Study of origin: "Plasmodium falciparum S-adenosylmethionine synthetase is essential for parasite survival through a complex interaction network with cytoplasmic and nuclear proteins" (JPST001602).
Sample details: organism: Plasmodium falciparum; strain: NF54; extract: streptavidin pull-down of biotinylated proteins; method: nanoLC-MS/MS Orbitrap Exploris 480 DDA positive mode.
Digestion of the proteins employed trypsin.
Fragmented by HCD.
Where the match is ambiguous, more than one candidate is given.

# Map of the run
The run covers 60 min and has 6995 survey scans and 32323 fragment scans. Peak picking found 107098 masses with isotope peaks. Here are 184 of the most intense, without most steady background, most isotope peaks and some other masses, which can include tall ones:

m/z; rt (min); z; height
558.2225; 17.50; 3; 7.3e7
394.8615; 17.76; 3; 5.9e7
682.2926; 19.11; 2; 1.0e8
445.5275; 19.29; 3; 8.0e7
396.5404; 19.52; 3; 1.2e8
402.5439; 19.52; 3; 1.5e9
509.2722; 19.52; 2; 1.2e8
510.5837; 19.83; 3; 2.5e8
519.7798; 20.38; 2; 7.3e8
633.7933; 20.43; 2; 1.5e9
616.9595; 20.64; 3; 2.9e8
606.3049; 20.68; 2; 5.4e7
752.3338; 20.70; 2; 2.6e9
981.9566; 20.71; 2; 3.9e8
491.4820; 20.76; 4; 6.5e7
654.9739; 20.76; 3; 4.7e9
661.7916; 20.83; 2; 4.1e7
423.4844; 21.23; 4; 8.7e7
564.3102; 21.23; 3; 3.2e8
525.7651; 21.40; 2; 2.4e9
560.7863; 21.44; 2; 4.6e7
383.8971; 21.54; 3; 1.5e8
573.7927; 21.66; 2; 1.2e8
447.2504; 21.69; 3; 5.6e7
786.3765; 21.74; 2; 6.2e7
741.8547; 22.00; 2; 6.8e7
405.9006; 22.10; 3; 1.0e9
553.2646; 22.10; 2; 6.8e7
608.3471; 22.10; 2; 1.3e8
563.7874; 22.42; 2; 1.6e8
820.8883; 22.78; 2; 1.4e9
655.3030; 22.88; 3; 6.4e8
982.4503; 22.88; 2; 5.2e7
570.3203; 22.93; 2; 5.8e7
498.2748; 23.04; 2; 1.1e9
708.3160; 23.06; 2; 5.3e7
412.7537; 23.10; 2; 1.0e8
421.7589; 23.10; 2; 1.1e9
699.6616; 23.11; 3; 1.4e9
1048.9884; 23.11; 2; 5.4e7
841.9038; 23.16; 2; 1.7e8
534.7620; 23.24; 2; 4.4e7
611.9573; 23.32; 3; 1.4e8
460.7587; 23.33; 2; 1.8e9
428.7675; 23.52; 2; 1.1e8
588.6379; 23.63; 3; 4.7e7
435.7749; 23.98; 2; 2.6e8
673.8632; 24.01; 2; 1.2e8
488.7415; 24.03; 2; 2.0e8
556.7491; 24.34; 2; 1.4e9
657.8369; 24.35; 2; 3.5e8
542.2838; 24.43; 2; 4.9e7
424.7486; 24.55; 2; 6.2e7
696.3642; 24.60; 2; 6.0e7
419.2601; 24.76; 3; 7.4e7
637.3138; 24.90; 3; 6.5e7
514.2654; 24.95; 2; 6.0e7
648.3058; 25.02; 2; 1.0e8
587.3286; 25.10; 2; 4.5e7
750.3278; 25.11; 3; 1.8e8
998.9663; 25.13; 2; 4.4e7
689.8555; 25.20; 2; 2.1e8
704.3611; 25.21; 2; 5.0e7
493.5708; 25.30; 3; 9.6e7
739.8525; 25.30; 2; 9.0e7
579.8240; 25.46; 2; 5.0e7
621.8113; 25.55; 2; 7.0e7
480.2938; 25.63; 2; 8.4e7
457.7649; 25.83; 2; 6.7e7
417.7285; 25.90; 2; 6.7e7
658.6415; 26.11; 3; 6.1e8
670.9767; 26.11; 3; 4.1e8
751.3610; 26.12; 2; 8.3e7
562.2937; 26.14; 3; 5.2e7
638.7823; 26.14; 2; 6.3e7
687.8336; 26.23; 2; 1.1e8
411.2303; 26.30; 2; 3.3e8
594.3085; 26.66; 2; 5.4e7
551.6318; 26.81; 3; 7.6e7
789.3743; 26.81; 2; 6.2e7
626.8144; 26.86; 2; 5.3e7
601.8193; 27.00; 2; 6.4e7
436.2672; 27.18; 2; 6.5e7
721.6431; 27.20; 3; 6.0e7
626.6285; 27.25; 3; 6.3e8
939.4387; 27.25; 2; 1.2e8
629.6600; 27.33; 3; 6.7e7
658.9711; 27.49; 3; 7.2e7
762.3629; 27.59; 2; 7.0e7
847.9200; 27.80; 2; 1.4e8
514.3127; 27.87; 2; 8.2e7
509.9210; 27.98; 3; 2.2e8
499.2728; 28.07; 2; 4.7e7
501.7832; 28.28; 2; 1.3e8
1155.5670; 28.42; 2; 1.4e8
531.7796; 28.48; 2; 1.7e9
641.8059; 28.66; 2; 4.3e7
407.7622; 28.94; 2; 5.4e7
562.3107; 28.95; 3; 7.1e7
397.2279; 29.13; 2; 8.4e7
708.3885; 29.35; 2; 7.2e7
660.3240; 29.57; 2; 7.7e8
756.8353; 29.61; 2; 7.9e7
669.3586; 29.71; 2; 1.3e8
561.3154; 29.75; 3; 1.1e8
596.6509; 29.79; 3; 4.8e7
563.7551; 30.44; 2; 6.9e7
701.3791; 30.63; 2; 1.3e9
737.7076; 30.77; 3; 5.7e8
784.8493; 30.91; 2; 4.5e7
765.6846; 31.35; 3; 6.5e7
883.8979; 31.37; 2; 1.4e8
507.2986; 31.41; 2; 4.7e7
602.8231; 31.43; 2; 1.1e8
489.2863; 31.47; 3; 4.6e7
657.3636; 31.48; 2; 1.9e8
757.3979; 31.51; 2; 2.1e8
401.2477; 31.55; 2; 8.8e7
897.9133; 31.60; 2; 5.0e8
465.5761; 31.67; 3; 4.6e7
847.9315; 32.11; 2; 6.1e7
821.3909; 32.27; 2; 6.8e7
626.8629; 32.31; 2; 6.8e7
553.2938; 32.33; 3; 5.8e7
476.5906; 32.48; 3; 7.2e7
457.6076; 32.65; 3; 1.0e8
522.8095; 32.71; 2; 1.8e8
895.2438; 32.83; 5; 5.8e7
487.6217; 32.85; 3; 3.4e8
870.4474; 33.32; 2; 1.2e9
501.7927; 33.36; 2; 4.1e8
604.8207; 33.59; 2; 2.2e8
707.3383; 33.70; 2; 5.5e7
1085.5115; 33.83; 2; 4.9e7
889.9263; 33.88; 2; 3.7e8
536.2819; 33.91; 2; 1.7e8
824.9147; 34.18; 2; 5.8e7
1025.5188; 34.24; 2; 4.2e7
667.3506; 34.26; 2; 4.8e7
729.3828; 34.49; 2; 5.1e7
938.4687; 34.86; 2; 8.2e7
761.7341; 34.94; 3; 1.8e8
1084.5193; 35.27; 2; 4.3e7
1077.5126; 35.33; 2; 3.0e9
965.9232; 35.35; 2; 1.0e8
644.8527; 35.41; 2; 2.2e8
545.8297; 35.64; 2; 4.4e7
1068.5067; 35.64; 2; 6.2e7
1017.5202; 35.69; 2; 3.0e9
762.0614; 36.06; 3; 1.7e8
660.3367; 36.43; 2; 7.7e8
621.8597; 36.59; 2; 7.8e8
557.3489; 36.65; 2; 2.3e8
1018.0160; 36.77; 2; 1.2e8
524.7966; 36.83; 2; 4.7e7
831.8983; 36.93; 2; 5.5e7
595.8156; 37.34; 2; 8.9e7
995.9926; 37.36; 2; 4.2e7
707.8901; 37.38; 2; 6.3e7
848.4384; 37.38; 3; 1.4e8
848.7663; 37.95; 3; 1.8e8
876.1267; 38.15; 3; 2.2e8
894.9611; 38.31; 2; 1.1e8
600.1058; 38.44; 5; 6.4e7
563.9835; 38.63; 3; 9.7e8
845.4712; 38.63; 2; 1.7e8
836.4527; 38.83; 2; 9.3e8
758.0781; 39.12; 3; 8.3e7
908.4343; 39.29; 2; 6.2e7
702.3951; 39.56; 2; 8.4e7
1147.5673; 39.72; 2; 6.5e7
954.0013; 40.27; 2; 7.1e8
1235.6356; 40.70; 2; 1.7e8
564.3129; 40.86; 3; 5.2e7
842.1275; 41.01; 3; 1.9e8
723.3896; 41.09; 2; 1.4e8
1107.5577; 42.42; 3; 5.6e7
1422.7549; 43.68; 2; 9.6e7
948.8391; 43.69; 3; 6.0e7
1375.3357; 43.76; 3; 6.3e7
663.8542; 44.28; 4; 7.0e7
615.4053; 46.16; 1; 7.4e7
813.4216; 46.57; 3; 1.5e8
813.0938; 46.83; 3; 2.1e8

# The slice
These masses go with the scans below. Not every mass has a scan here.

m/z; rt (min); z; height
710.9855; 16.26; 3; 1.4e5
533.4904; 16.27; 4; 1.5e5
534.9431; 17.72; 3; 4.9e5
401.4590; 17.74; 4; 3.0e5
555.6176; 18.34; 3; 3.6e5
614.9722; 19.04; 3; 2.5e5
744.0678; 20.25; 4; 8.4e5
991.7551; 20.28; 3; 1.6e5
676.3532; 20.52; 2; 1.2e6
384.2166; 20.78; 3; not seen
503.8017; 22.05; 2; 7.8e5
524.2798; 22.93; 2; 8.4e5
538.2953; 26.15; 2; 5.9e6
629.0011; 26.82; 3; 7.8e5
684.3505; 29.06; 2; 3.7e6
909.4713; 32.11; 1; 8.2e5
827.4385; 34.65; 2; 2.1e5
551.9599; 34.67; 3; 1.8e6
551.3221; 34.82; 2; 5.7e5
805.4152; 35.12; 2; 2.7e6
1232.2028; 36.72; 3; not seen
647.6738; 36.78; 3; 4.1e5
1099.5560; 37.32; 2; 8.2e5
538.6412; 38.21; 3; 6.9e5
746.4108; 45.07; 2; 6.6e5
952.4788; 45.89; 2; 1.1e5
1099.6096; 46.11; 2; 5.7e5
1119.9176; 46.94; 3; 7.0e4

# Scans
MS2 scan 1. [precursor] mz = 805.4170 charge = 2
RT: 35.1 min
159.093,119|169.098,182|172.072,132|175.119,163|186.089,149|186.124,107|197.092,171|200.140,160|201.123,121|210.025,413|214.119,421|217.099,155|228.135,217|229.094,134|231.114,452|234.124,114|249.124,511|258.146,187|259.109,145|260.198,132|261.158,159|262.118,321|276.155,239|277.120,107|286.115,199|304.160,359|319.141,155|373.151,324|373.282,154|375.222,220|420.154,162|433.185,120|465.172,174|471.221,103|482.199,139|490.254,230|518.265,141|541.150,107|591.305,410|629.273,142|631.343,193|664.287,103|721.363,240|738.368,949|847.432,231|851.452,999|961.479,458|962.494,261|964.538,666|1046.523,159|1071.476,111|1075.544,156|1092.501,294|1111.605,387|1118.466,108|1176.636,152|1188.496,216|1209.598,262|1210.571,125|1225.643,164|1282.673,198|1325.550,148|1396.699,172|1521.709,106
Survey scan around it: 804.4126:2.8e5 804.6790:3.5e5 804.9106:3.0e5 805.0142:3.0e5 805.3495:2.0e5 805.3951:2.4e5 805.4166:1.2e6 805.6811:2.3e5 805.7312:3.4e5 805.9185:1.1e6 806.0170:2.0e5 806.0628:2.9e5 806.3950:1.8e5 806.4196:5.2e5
Matched peaks: 276.16 [y2], 375.22 [y3], 490.25 [y4], 591.31 [y5], 738.37 [y6], 851.45 [y7], 964.54 [y8], 1111.61 [y9], 1225.64 [y10], 1282.67 [y11], 1396.70 [y12], 214.12 [b2], 258.15 [y2-H2O], 197.09 [b2-NH3], 482.20 [b5-NH3], 629.27 [b6-NH3], 186.12 [a2], 286.12 [int NNG], 319.14 [int GNF], 433.19 [int NGNF]
Proposed peptides:
1. VNNGNFIIFTDVEK (99%)

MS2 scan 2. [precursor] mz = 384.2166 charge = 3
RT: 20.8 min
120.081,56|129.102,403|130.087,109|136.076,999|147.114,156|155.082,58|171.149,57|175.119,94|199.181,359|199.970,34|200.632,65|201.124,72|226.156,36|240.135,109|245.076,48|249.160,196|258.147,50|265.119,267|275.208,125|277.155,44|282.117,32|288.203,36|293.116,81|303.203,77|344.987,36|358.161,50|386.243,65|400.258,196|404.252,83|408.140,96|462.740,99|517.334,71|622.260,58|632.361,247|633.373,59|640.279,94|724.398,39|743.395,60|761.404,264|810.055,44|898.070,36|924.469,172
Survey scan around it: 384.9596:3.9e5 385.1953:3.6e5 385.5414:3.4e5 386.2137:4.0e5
Matched peaks: 147.11 [y1], 275.21 [y2], 404.25 [y3], 517.33 [y4], 632.36 [y5], 761.40 [y6], 924.47 [y7], 462.74 [y7²⁺], 129.10 [y1-H2O], 130.09 [y1-NH3], 386.24 [y3-H2O], 743.40 [y6-H2O], 199.18 [a2], 240.14 [int EK-H2O], 245.08 [int ED], 249.16 [int IY-CO], 258.15 [int EK], 265.12 [int YE-CO], 277.16 [int IY], 293.12 [int YE], 358.16 [int EDI], 408.14 [int YED], 136.08 [immonium Y]
Proposed peptides:
1. IIYEDIEKK (99%)

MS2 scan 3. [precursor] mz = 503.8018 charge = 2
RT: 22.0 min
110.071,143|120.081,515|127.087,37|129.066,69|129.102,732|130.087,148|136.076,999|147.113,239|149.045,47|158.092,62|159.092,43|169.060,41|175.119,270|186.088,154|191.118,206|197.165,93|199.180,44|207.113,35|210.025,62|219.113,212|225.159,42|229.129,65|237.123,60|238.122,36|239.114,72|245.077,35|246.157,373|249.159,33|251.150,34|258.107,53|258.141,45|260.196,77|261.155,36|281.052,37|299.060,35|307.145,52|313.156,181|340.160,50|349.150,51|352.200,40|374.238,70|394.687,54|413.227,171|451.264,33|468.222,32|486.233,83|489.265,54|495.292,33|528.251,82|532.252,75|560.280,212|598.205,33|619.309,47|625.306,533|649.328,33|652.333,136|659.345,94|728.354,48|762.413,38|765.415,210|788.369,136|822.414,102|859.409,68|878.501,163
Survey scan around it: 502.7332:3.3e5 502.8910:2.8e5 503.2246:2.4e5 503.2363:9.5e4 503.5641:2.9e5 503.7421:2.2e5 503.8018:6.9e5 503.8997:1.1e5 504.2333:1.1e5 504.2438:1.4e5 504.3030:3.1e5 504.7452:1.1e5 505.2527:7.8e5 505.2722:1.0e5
Matched peaks: 147.11 [y1], 260.20 [y2], 374.24 [y3], 489.27 [y4], 652.33 [y5], 765.42 [y6], 878.50 [y7], 129.10 [y1-H2O], 130.09 [y1-NH3], 225.16 [b2-NH3], 495.29 [p-NH3²⁺], 136.08 [immonium Y]
Proposed peptides:
1. KLLYDNLK (99%)

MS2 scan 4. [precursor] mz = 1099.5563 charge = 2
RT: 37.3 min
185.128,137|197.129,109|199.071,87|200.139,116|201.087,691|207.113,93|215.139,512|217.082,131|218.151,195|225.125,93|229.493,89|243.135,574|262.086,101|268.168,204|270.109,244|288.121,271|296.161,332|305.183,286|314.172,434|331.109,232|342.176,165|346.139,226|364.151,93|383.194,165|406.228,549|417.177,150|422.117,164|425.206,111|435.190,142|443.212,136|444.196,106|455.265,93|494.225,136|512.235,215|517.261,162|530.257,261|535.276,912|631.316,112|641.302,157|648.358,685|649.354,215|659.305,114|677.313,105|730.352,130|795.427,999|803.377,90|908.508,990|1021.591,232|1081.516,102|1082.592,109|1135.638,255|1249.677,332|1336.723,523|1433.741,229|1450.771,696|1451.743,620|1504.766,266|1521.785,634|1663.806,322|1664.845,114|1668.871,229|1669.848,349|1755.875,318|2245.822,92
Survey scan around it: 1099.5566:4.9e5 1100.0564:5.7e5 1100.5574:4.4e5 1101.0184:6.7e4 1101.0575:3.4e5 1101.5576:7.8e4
Matched peaks: 218.15 [y2], 305.18 [y3], 406.23 [y4], 535.28 [y5], 648.36 [y6], 795.43 [y7], 908.51 [y8], 1021.59 [y9], 1135.64 [y10], 1249.68 [y11], 1336.72 [y12], 1450.77 [y13], 1521.79 [y14], 1668.87 [y15], 1755.88 [y16], 243.14 [b2], 314.17 [b3], 443.21 [b4], 677.31 [b6], 1663.81 [b15], 200.14 [y2-H2O], 517.26 [y5-H2O], 1433.74 [y13-NH3], 1504.77 [y14-NH3], 225.13 [b2-H2O], 296.16 [b3-H2O], 425.21 [b4-H2O], 512.24 [b5-H2O], 659.31 [b6-H2O], 730.35 [b7-H2O], 215.14 [a2], 185.13 [int LA], 199.07 [int ES-H2O], 201.09 [int AE], 217.08 [int ES], 270.11 [int AES-H2O], 288.12 [int AES], 342.18 [int NNI], 346.14 [int ESF-H2O], 364.15 [int ESF], 435.19 [int AESF], 455.27 [int NNIL]
Proposed peptides:
1. ELAESFANSNNILFIETSAK (99%)

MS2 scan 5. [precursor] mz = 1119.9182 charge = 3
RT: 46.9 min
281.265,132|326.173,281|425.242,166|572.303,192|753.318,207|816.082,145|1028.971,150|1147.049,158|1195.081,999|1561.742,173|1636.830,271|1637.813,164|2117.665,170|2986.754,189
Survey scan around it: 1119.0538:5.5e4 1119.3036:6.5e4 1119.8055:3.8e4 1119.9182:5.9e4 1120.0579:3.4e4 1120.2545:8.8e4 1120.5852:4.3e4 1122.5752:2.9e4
Matched peaks: nothing assigned
Proposed peptides: not identified

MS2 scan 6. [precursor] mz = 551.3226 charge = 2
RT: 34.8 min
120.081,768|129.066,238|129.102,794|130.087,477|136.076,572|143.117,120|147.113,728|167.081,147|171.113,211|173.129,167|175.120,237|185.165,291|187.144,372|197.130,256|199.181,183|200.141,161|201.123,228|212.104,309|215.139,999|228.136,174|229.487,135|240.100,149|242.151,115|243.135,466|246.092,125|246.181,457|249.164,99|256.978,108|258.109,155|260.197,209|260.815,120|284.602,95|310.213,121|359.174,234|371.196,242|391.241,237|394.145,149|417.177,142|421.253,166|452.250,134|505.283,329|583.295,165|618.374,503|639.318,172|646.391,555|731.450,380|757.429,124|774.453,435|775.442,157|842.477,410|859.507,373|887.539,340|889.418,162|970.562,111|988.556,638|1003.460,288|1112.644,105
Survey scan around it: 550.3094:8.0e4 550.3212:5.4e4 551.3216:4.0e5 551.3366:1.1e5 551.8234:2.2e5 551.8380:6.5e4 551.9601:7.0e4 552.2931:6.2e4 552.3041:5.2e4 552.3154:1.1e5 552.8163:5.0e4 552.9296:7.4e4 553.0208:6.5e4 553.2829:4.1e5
Matched peaks: 147.11 [y1], 260.20 [y2], 391.24 [y3], 505.28 [y4], 618.37 [y5], 731.45 [y6], 859.51 [y7], 988.56 [y8], 243.14 [b2], 371.20 [b3], 129.10 [y1-H2O], 130.09 [y1-NH3], 842.48 [y7-NH3], 215.14 [a2], 359.17 [int LNM]
Proposed peptides:
1. IEQILNMLK (99%)

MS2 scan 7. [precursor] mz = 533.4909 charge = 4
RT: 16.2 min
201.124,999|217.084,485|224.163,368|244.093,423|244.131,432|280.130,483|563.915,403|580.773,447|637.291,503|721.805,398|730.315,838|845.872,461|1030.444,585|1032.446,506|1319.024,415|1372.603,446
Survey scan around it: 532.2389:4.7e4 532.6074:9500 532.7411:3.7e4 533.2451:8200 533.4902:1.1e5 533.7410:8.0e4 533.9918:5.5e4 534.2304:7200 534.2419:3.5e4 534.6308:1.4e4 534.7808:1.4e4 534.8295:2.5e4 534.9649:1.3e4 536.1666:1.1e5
Matched peaks: 1030.44 [y9], 637.29 [y11²⁺], 730.32 [y13²⁺], 244.09 [b2], 721.81 [y13-NH3²⁺]
Proposed peptides:
1. ENVTDIDADKGSNNHMNEK (60%)

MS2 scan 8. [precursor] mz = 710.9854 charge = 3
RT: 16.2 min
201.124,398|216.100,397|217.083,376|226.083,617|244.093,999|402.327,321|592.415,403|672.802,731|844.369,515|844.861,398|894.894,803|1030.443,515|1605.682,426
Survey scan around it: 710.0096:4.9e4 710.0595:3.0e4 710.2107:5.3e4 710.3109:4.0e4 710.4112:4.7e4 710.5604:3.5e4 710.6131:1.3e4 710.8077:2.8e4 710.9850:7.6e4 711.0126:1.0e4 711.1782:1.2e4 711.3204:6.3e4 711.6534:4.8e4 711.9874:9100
Matched peaks: 1030.44 [y9], 672.80 [y12²⁺], 844.37 [y15²⁺], 894.89 [y16²⁺], 244.09 [b2], 226.08 [b2-H2O], 216.10 [a2], 201.12 [int VT], 217.08 [int TD]
Proposed peptides:
1. ENVTDIDADKGSNNHMNEK (90%)

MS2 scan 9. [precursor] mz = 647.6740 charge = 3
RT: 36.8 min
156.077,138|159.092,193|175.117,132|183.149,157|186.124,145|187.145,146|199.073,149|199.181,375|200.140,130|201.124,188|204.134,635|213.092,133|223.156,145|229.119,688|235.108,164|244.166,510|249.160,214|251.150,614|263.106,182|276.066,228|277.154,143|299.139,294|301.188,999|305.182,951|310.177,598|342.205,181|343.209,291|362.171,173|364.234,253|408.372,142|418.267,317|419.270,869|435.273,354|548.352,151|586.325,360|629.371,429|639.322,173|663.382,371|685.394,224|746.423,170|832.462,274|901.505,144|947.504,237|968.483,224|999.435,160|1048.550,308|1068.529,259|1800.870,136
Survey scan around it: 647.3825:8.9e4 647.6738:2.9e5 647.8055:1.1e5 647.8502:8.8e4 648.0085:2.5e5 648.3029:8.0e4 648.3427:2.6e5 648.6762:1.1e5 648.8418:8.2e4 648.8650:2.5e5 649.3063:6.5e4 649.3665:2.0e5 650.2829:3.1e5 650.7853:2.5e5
Matched peaks: 310.18 [y2], 586.33 [y4], 685.39 [y5], 832.46 [y6], 947.50 [y7], 1048.55 [y8], 251.15 [b2], 364.23 [b3], 435.27 [b4], 548.35 [b5], 663.38 [b6], 746.42 [b7-H2O], 223.16 [a2], 362.17 [int DFV]
Proposed peptides:
1. HLIALDTETDFVYIYK (99%)

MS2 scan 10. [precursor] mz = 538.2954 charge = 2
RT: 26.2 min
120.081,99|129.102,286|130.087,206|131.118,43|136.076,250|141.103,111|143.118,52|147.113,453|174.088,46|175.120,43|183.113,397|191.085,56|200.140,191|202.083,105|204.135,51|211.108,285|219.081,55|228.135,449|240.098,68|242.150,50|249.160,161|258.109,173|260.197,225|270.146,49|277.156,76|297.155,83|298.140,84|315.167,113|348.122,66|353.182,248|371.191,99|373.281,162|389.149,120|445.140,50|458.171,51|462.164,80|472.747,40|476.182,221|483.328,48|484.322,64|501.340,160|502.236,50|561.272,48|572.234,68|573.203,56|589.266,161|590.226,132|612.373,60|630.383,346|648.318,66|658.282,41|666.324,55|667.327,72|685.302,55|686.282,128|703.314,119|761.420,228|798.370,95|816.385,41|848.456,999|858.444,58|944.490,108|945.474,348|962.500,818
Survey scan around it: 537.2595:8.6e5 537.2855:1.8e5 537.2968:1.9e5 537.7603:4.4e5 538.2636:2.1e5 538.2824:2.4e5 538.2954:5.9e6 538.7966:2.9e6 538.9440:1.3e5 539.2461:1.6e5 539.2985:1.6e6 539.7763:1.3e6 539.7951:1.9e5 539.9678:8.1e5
Matched peaks: 147.11 [y1], 260.20 [y2], 373.28 [y3], 501.34 [y4], 630.38 [y5], 761.42 [y6], 848.46 [y7], 962.50 [y8], 228.14 [b2], 315.17 [b3], 703.31 [b6], 816.39 [b7], 129.10 [y1-H2O], 130.09 [y1-NH3], 483.33 [y4-H2O], 612.37 [y5-H2O], 944.49 [y8-H2O], 945.47 [y8-NH3], 472.75 [y8-H2O²⁺], 211.11 [b2-NH3], 297.16 [b3-H2O], 298.14 [b3-NH3], 685.30 [b6-H2O], 686.28 [b6-NH3], 200.14 [a2], 174.09 [int NS-CO], 191.09 [int SM-CO], 202.08 [int NS], 219.08 [int SM], 240.10 [int EQ-H2O], 242.15 [int QI], 258.11 [int EQ], 348.12 [int SME], 353.18 [int EQI-H2O], 371.19 [int EQI], 389.15 [int MEQ], 462.16 [int NSME], 476.18 [int SMEQ], 502.24 [int MEQI]
Proposed peptides:
1. INSMEQIIK (99%)

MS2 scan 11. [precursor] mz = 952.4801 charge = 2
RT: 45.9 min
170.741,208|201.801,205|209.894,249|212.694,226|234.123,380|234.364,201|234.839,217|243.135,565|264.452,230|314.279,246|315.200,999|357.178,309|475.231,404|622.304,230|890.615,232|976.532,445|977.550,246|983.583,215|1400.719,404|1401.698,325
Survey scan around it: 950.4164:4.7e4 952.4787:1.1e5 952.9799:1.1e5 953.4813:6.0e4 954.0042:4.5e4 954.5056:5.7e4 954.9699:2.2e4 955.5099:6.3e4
Matched peaks: 315.20 [y3], 475.23 [y4], 622.30 [y5], 976.53 [y8], 1400.72 [y11], 243.14 [b2], 357.18 [b3]
Proposed peptides:
1. IENFFNYIQIFC(cam)PAK (99%)

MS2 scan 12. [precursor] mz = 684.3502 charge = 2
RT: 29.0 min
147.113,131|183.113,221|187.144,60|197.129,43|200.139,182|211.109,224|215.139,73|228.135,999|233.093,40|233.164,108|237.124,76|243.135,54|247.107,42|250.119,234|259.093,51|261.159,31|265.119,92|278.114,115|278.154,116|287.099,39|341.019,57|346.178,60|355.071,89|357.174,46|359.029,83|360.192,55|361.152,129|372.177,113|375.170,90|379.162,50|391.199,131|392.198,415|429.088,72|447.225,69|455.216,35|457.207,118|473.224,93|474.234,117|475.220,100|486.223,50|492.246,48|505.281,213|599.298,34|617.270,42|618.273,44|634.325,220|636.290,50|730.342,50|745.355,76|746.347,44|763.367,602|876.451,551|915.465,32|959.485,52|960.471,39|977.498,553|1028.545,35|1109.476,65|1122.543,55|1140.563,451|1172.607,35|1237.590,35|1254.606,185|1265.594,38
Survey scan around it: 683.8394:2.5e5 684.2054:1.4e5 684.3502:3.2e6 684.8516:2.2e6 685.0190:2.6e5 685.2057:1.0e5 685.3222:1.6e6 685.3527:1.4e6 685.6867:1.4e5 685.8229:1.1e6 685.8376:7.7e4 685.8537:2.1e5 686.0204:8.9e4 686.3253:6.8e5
Matched peaks: 147.11 [y1], 278.15 [y2], 392.20 [y3], 505.28 [y4], 634.33 [y5], 763.37 [y6], 876.45 [y7], 977.50 [y8], 1140.56 [y9], 1254.61 [y10], 228.14 [b2], 391.20 [b3], 492.25 [b4], 375.17 [y3-NH3], 745.36 [y6-H2O], 746.35 [y6-NH3], 960.47 [y8-NH3], 1122.54 [y9-H2O], 1237.59 [y10-NH3], 211.11 [b2-NH3], 474.23 [b4-H2O], 475.22 [b4-NH3], 200.14 [a2], 187.14 [int TI-CO], 197.13 [int TI-H2O], 215.14 [int TI], 237.12 [int YT-CO], 243.14 [int IE], 247.11 [int YT-H2O], 250.12 [int NY-CO], 259.09 [int EE], 265.12 [int YT], 278.11 [int NY], 361.15 [int NYT-H2O], 372.18 [int IEE], 379.16 [int NYT], 473.22 [int TIEE], 486.22 [int EEIN]
Proposed peptides:
1. INYTIEEINMK (99%)

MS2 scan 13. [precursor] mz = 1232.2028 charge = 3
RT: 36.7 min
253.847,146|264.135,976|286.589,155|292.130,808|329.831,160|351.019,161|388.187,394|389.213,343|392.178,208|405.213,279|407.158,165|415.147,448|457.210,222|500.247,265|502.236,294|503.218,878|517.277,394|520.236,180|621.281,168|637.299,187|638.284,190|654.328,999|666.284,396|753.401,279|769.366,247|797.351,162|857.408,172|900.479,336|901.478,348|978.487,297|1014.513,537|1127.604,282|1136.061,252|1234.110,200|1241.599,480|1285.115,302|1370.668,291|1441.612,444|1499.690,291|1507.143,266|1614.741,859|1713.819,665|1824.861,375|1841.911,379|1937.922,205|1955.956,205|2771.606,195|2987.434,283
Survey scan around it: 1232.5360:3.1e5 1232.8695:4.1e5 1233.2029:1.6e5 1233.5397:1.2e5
Matched peaks: nothing assigned
Proposed peptides: not identified

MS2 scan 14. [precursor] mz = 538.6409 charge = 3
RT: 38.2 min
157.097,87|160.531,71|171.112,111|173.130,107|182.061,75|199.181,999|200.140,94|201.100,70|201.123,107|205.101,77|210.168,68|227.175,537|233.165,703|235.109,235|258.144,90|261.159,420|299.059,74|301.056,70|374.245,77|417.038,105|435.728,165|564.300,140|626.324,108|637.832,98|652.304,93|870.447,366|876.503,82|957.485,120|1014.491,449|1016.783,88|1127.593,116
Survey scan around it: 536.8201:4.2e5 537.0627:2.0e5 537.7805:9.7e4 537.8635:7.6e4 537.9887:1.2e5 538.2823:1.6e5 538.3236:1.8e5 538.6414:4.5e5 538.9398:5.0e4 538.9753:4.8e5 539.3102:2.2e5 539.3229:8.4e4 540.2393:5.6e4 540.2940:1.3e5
Matched peaks: 626.32 [y5], 870.45 [y7], 435.73 [y7²⁺], 957.49 [y8], 1014.49 [y9], 1127.59 [y10], 564.30 [y10²⁺], 637.83 [y11²⁺], 227.18 [b2], 258.14 [y2-H2O], 199.18 [a2], 171.11 [int IG], 233.17 [int LF-CO], 261.16 [int LF], 374.25 [int ILF]
Proposed peptides:
1. IILFIGSPFHVNEK (99%)

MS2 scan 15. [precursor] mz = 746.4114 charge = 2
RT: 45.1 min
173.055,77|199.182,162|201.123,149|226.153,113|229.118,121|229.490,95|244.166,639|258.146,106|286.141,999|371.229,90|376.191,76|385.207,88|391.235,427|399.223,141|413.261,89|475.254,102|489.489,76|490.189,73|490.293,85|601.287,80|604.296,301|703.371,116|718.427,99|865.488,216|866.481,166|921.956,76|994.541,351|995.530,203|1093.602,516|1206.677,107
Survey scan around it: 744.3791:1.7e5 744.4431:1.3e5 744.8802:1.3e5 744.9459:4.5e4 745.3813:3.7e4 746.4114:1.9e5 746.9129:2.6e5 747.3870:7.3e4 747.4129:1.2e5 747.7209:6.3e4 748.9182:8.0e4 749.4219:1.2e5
Matched peaks: 244.17 [y2], 391.24 [y3], 490.29 [y4], 718.43 [y6], 865.49 [y7], 994.54 [y8], 1093.60 [y9], 1206.68 [y10], 173.06 [b2], 286.14 [b3], 399.22 [b4], 226.15 [y2-H2O], 258.15 [a3], 371.23 [a4], 201.12 [int DL-CO], 229.12 [int DL], 475.25 [int FDIV]
Proposed peptides:
1. GDLIVEFDIVFPK (99%)

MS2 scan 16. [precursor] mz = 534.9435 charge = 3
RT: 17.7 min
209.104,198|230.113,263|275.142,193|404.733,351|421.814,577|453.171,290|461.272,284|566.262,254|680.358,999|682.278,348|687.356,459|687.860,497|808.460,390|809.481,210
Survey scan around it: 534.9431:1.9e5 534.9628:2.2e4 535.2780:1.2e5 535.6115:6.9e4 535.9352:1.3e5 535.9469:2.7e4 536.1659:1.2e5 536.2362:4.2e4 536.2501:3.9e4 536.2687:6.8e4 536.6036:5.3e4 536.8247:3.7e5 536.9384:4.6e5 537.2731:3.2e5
Matched peaks: 680.36 [y5], 808.46 [y6], 404.73 [y6²⁺], 461.27 [y7²⁺], 687.36 [y11²⁺], 230.11 [b2], 682.28 [b6], 209.10 [int HA], 453.17 [int HAED], 687.86 [y11²⁺ M+1]
Proposed peptides:
1. TQHAEDIKYEQLK (90%)

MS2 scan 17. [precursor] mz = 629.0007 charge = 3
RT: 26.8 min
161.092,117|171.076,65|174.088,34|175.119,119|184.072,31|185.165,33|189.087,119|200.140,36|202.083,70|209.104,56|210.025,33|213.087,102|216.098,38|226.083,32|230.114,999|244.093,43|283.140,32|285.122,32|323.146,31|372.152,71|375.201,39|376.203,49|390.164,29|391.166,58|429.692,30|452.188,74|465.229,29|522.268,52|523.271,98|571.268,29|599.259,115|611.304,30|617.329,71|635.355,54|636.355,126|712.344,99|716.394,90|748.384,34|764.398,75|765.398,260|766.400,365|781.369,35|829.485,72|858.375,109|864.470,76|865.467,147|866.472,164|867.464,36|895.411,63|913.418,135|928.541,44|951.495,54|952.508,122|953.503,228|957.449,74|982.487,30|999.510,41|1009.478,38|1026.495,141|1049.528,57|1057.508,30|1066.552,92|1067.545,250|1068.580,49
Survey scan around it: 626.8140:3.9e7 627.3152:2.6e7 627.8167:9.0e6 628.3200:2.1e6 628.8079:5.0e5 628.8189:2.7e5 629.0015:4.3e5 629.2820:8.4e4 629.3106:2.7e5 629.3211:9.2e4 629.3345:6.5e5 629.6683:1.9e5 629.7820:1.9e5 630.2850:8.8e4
Matched peaks: 617.33 [y5], 716.39 [y6], 829.49 [y7], 928.54 [y8], 858.38 [b7], 429.69 [b7²⁺], 957.45 [b8]
Proposed peptides:
1. LSNHYNEVVLVNENIK (90%)

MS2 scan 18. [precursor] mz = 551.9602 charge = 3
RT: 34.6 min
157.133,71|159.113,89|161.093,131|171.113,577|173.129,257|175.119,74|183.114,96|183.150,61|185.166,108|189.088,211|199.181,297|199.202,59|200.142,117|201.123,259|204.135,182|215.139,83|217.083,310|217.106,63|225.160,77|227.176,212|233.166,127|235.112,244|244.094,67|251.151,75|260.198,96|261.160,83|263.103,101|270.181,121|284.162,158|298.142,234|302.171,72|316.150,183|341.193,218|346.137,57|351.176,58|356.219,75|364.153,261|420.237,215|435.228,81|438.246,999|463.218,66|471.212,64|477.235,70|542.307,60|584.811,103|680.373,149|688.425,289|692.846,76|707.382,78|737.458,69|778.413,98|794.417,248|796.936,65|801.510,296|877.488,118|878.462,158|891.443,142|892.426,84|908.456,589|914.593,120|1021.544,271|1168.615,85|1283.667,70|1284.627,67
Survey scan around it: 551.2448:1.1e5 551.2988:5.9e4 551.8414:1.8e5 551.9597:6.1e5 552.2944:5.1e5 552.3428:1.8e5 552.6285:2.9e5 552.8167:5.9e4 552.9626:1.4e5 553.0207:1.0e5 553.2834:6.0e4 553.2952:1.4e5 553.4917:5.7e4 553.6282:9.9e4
Matched peaks: 204.14 [y2], 341.19 [y3], 438.25 [y4], 680.37 [y6], 794.42 [y7], 908.46 [y8], 1021.54 [y9], 1168.62 [y10], 584.81 [y10²⁺], 692.85 [y12²⁺], 171.11 [b2], 270.18 [b3], 420.24 [y4-H2O], 891.44 [y8-NH3], 298.14 [int VTD-H2O], 316.15 [int VTD], 346.14 [int TDF-H2O], 364.15 [int TDF], 463.22 [int VTDF], 477.24 [int TDFL]
Proposed peptides:
1. GIVTDFLNNELPHGK (99%)

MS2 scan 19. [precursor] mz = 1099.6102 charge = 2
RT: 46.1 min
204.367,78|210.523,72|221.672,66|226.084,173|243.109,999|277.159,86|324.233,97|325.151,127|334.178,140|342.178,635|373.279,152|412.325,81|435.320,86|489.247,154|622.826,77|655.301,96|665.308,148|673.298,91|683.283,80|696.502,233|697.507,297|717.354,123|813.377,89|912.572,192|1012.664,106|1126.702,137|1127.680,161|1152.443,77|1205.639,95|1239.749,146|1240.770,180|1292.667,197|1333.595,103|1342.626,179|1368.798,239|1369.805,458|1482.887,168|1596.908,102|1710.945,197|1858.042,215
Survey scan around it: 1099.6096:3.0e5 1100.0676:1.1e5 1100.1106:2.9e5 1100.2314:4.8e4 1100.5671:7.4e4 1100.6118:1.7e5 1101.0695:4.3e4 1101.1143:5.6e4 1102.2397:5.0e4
Matched peaks: 373.28 [y3], 696.50 [y6], 912.57 [y8], 1239.75 [y11], 1368.80 [y12], 243.11 [b2], 342.18 [b3], 489.25 [b4], 226.08 [b2-NH3], 325.15 [b3-NH3], 813.38 [b7-NH3]
Proposed peptides:
1. NQVFNNIELDVSEPLILLK (90%)
Another precursor seems to contribute: LYGISMEISSILNITENSSK, 2+, precursor 1100.07. Ions: 334.18 [b3], 665.31 [y6], 1205.64 [y11], 1292.67 [y12]

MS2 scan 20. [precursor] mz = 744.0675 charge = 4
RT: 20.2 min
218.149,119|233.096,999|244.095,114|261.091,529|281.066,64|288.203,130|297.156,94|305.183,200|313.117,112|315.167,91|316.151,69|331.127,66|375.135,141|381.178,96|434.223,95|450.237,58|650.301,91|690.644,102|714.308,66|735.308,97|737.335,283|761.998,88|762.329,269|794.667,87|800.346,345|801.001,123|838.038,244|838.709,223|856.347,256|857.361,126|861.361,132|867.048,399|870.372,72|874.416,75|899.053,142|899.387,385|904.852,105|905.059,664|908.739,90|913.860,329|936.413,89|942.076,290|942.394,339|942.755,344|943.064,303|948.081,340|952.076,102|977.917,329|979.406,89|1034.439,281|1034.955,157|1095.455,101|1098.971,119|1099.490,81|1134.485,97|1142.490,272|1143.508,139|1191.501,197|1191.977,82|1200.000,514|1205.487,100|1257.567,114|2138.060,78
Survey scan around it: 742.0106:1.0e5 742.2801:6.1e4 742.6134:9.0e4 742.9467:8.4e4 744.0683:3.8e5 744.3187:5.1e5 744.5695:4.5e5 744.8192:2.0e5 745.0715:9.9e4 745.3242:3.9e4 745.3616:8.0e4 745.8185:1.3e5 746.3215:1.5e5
Matched peaks: 218.15 [y2], 305.18 [y3], 434.22 [y4], 650.30 [y6], 737.34 [y7], 1095.46 [y10], 856.35 [y15²⁺], 913.86 [y16²⁺], 977.92 [y17²⁺], 1034.44 [y18²⁺], 1098.97 [y19²⁺], 1142.49 [y20²⁺], 762.00 [y20³⁺], 1200.00 [y21²⁺], 800.35 [y21³⁺], 838.04 [y22³⁺], 867.05 [y23³⁺], 905.06 [y24³⁺], 948.08 [y25³⁺], 261.09 [b2], 375.14 [b3], 943.06 [b25³⁺], 904.85 [y16-H2O²⁺], 1191.50 [y21-NH3²⁺], 233.10 [a2], 244.10 [int EN], 297.16 [int NSI-H2O], 313.12 [int ENS-H2O], 315.17 [int NSI], 316.15 [int SID], 331.13 [int ENS]
Proposed peptides:
1. MENSIDSELKDSEREDENDSSEESAK (99%)

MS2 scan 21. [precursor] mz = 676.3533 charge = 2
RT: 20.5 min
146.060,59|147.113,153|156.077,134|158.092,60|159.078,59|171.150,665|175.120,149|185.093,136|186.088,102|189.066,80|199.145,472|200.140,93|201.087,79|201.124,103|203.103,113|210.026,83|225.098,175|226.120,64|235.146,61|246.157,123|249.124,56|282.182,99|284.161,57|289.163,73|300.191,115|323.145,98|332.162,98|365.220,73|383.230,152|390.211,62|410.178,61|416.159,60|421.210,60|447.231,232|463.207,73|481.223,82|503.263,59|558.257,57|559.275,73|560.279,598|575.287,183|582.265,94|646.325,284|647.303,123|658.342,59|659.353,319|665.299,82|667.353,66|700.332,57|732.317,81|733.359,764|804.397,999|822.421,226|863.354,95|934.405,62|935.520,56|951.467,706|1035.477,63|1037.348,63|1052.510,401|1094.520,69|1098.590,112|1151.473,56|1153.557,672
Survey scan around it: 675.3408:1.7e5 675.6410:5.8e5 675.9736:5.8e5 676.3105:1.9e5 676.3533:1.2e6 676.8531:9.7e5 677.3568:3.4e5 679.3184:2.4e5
Matched peaks: 175.12 [y1], 289.16 [y3], 390.21 [y4], 447.23 [y5], 575.29 [y6], 646.33 [y7], 733.36 [y8], 804.40 [y9], 951.47 [y10], 1052.51 [y11], 1153.56 [y12], 199.15 [b2], 300.19 [b3], 158.09 [y1-NH3], 558.26 [y6-NH3], 1035.48 [y11-NH3], 282.18 [b3-H2O], 383.23 [b4-H2O], 171.15 [a2], 667.35 [p-H2O²⁺], 159.08 [int AS], 185.09 [int TT-H2O], 186.09 [int QG], 201.12 [int VT], 203.10 [int TT], 249.12 [int TF], 421.21 [int TTFA]
Proposed peptides:
1. VVTTFASAQGTGGR (99%)

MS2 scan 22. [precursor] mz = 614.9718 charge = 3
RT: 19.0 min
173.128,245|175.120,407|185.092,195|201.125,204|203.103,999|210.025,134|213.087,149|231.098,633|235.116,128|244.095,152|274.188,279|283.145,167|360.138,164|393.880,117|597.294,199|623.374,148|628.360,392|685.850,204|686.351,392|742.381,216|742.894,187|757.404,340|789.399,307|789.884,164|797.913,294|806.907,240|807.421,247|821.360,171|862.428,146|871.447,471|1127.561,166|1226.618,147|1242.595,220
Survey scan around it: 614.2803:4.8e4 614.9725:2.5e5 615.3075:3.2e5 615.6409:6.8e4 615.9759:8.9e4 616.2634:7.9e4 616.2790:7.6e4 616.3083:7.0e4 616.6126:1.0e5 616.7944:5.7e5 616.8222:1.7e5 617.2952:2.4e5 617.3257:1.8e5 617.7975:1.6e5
Matched peaks: 175.12 [y1], 274.19 [y2], 628.36 [y3], 757.40 [y4], 871.45 [y5], 1127.56 [y7], 1242.60 [y8], 685.85 [y9²⁺], 742.38 [y10²⁺], 806.91 [y11²⁺], 231.10 [b2], 360.14 [b3], 797.91 [y11-H2O²⁺], 862.43 [y12-H2O²⁺], 213.09 [b2-H2O], 203.10 [a2], 244.10 [int DQ]
Proposed peptides:
1. TEELKDQQNEK(bio)VR (90%)

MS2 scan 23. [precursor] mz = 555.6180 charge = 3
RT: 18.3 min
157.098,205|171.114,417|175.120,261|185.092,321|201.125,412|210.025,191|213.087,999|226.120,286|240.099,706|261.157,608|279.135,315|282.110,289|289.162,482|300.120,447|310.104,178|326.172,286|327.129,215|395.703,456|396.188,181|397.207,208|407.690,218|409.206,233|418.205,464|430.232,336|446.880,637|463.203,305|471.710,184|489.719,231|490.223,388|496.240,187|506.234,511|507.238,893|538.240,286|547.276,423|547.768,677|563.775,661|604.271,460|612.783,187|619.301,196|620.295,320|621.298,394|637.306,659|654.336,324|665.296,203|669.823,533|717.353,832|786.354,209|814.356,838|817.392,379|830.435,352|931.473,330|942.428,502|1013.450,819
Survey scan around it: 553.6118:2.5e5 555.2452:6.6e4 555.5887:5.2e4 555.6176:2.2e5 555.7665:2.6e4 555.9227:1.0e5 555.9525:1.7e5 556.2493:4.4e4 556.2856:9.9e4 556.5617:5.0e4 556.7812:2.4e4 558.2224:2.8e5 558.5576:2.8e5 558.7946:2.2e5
Matched peaks: 261.16 [y2], 490.22 [y4], 604.27 [y5], 717.35 [y6], 830.44 [y7], 931.47 [y8], 171.11 [b2], 637.31 [b6], 418.21 [b8²⁺], 506.23 [b5-NH3], 619.30 [b6-H2O], 817.39 [b8-H2O], 409.21 [b8-H2O²⁺]
Proposed peptides:
1. GINHTNPTIINNDNK (99%)

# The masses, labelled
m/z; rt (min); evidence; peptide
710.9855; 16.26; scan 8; ENVTDIDADKGSNNHMNEK
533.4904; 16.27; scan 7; ENVTDIDADKGSNNHMNEK (uncertain)
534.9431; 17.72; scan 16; TQHAEDIKYEQLK
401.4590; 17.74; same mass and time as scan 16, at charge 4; TQHAEDIKYEQLK
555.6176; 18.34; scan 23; GINHTNPTIINNDNK
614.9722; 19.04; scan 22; TEELKDQQNEK(bio)VR
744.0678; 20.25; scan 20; MENSIDSELKDSEREDENDSSEESAK
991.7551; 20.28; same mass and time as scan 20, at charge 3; MENSIDSELKDSEREDENDSSEESAK
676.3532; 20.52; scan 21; VVTTFASAQGTGGR
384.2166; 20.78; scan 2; IIYEDIEKK
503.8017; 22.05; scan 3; KLLYDNLK
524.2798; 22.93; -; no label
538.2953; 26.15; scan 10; INSMEQIIK
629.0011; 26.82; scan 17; LSNHYNEVVLVNENIK
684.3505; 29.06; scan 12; INYTIEEINMK
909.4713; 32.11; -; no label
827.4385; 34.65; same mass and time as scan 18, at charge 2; GIVTDFLNNELPHGK
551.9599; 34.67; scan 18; GIVTDFLNNELPHGK
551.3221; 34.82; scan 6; IEQILNMLK
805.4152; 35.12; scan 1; VNNGNFIIFTDVEK
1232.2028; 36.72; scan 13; no label
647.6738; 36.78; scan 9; HLIALDTETDFVYIYK
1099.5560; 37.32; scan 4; ELAESFANSNNILFIETSAK
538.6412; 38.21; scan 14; IILFIGSPFHVNEK
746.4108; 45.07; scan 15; GDLIVEFDIVFPK
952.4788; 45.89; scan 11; IENFFNYIQIFC(cam)PAK
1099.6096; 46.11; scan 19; NQVFNNIELDVSEPLILLK
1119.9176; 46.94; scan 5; no label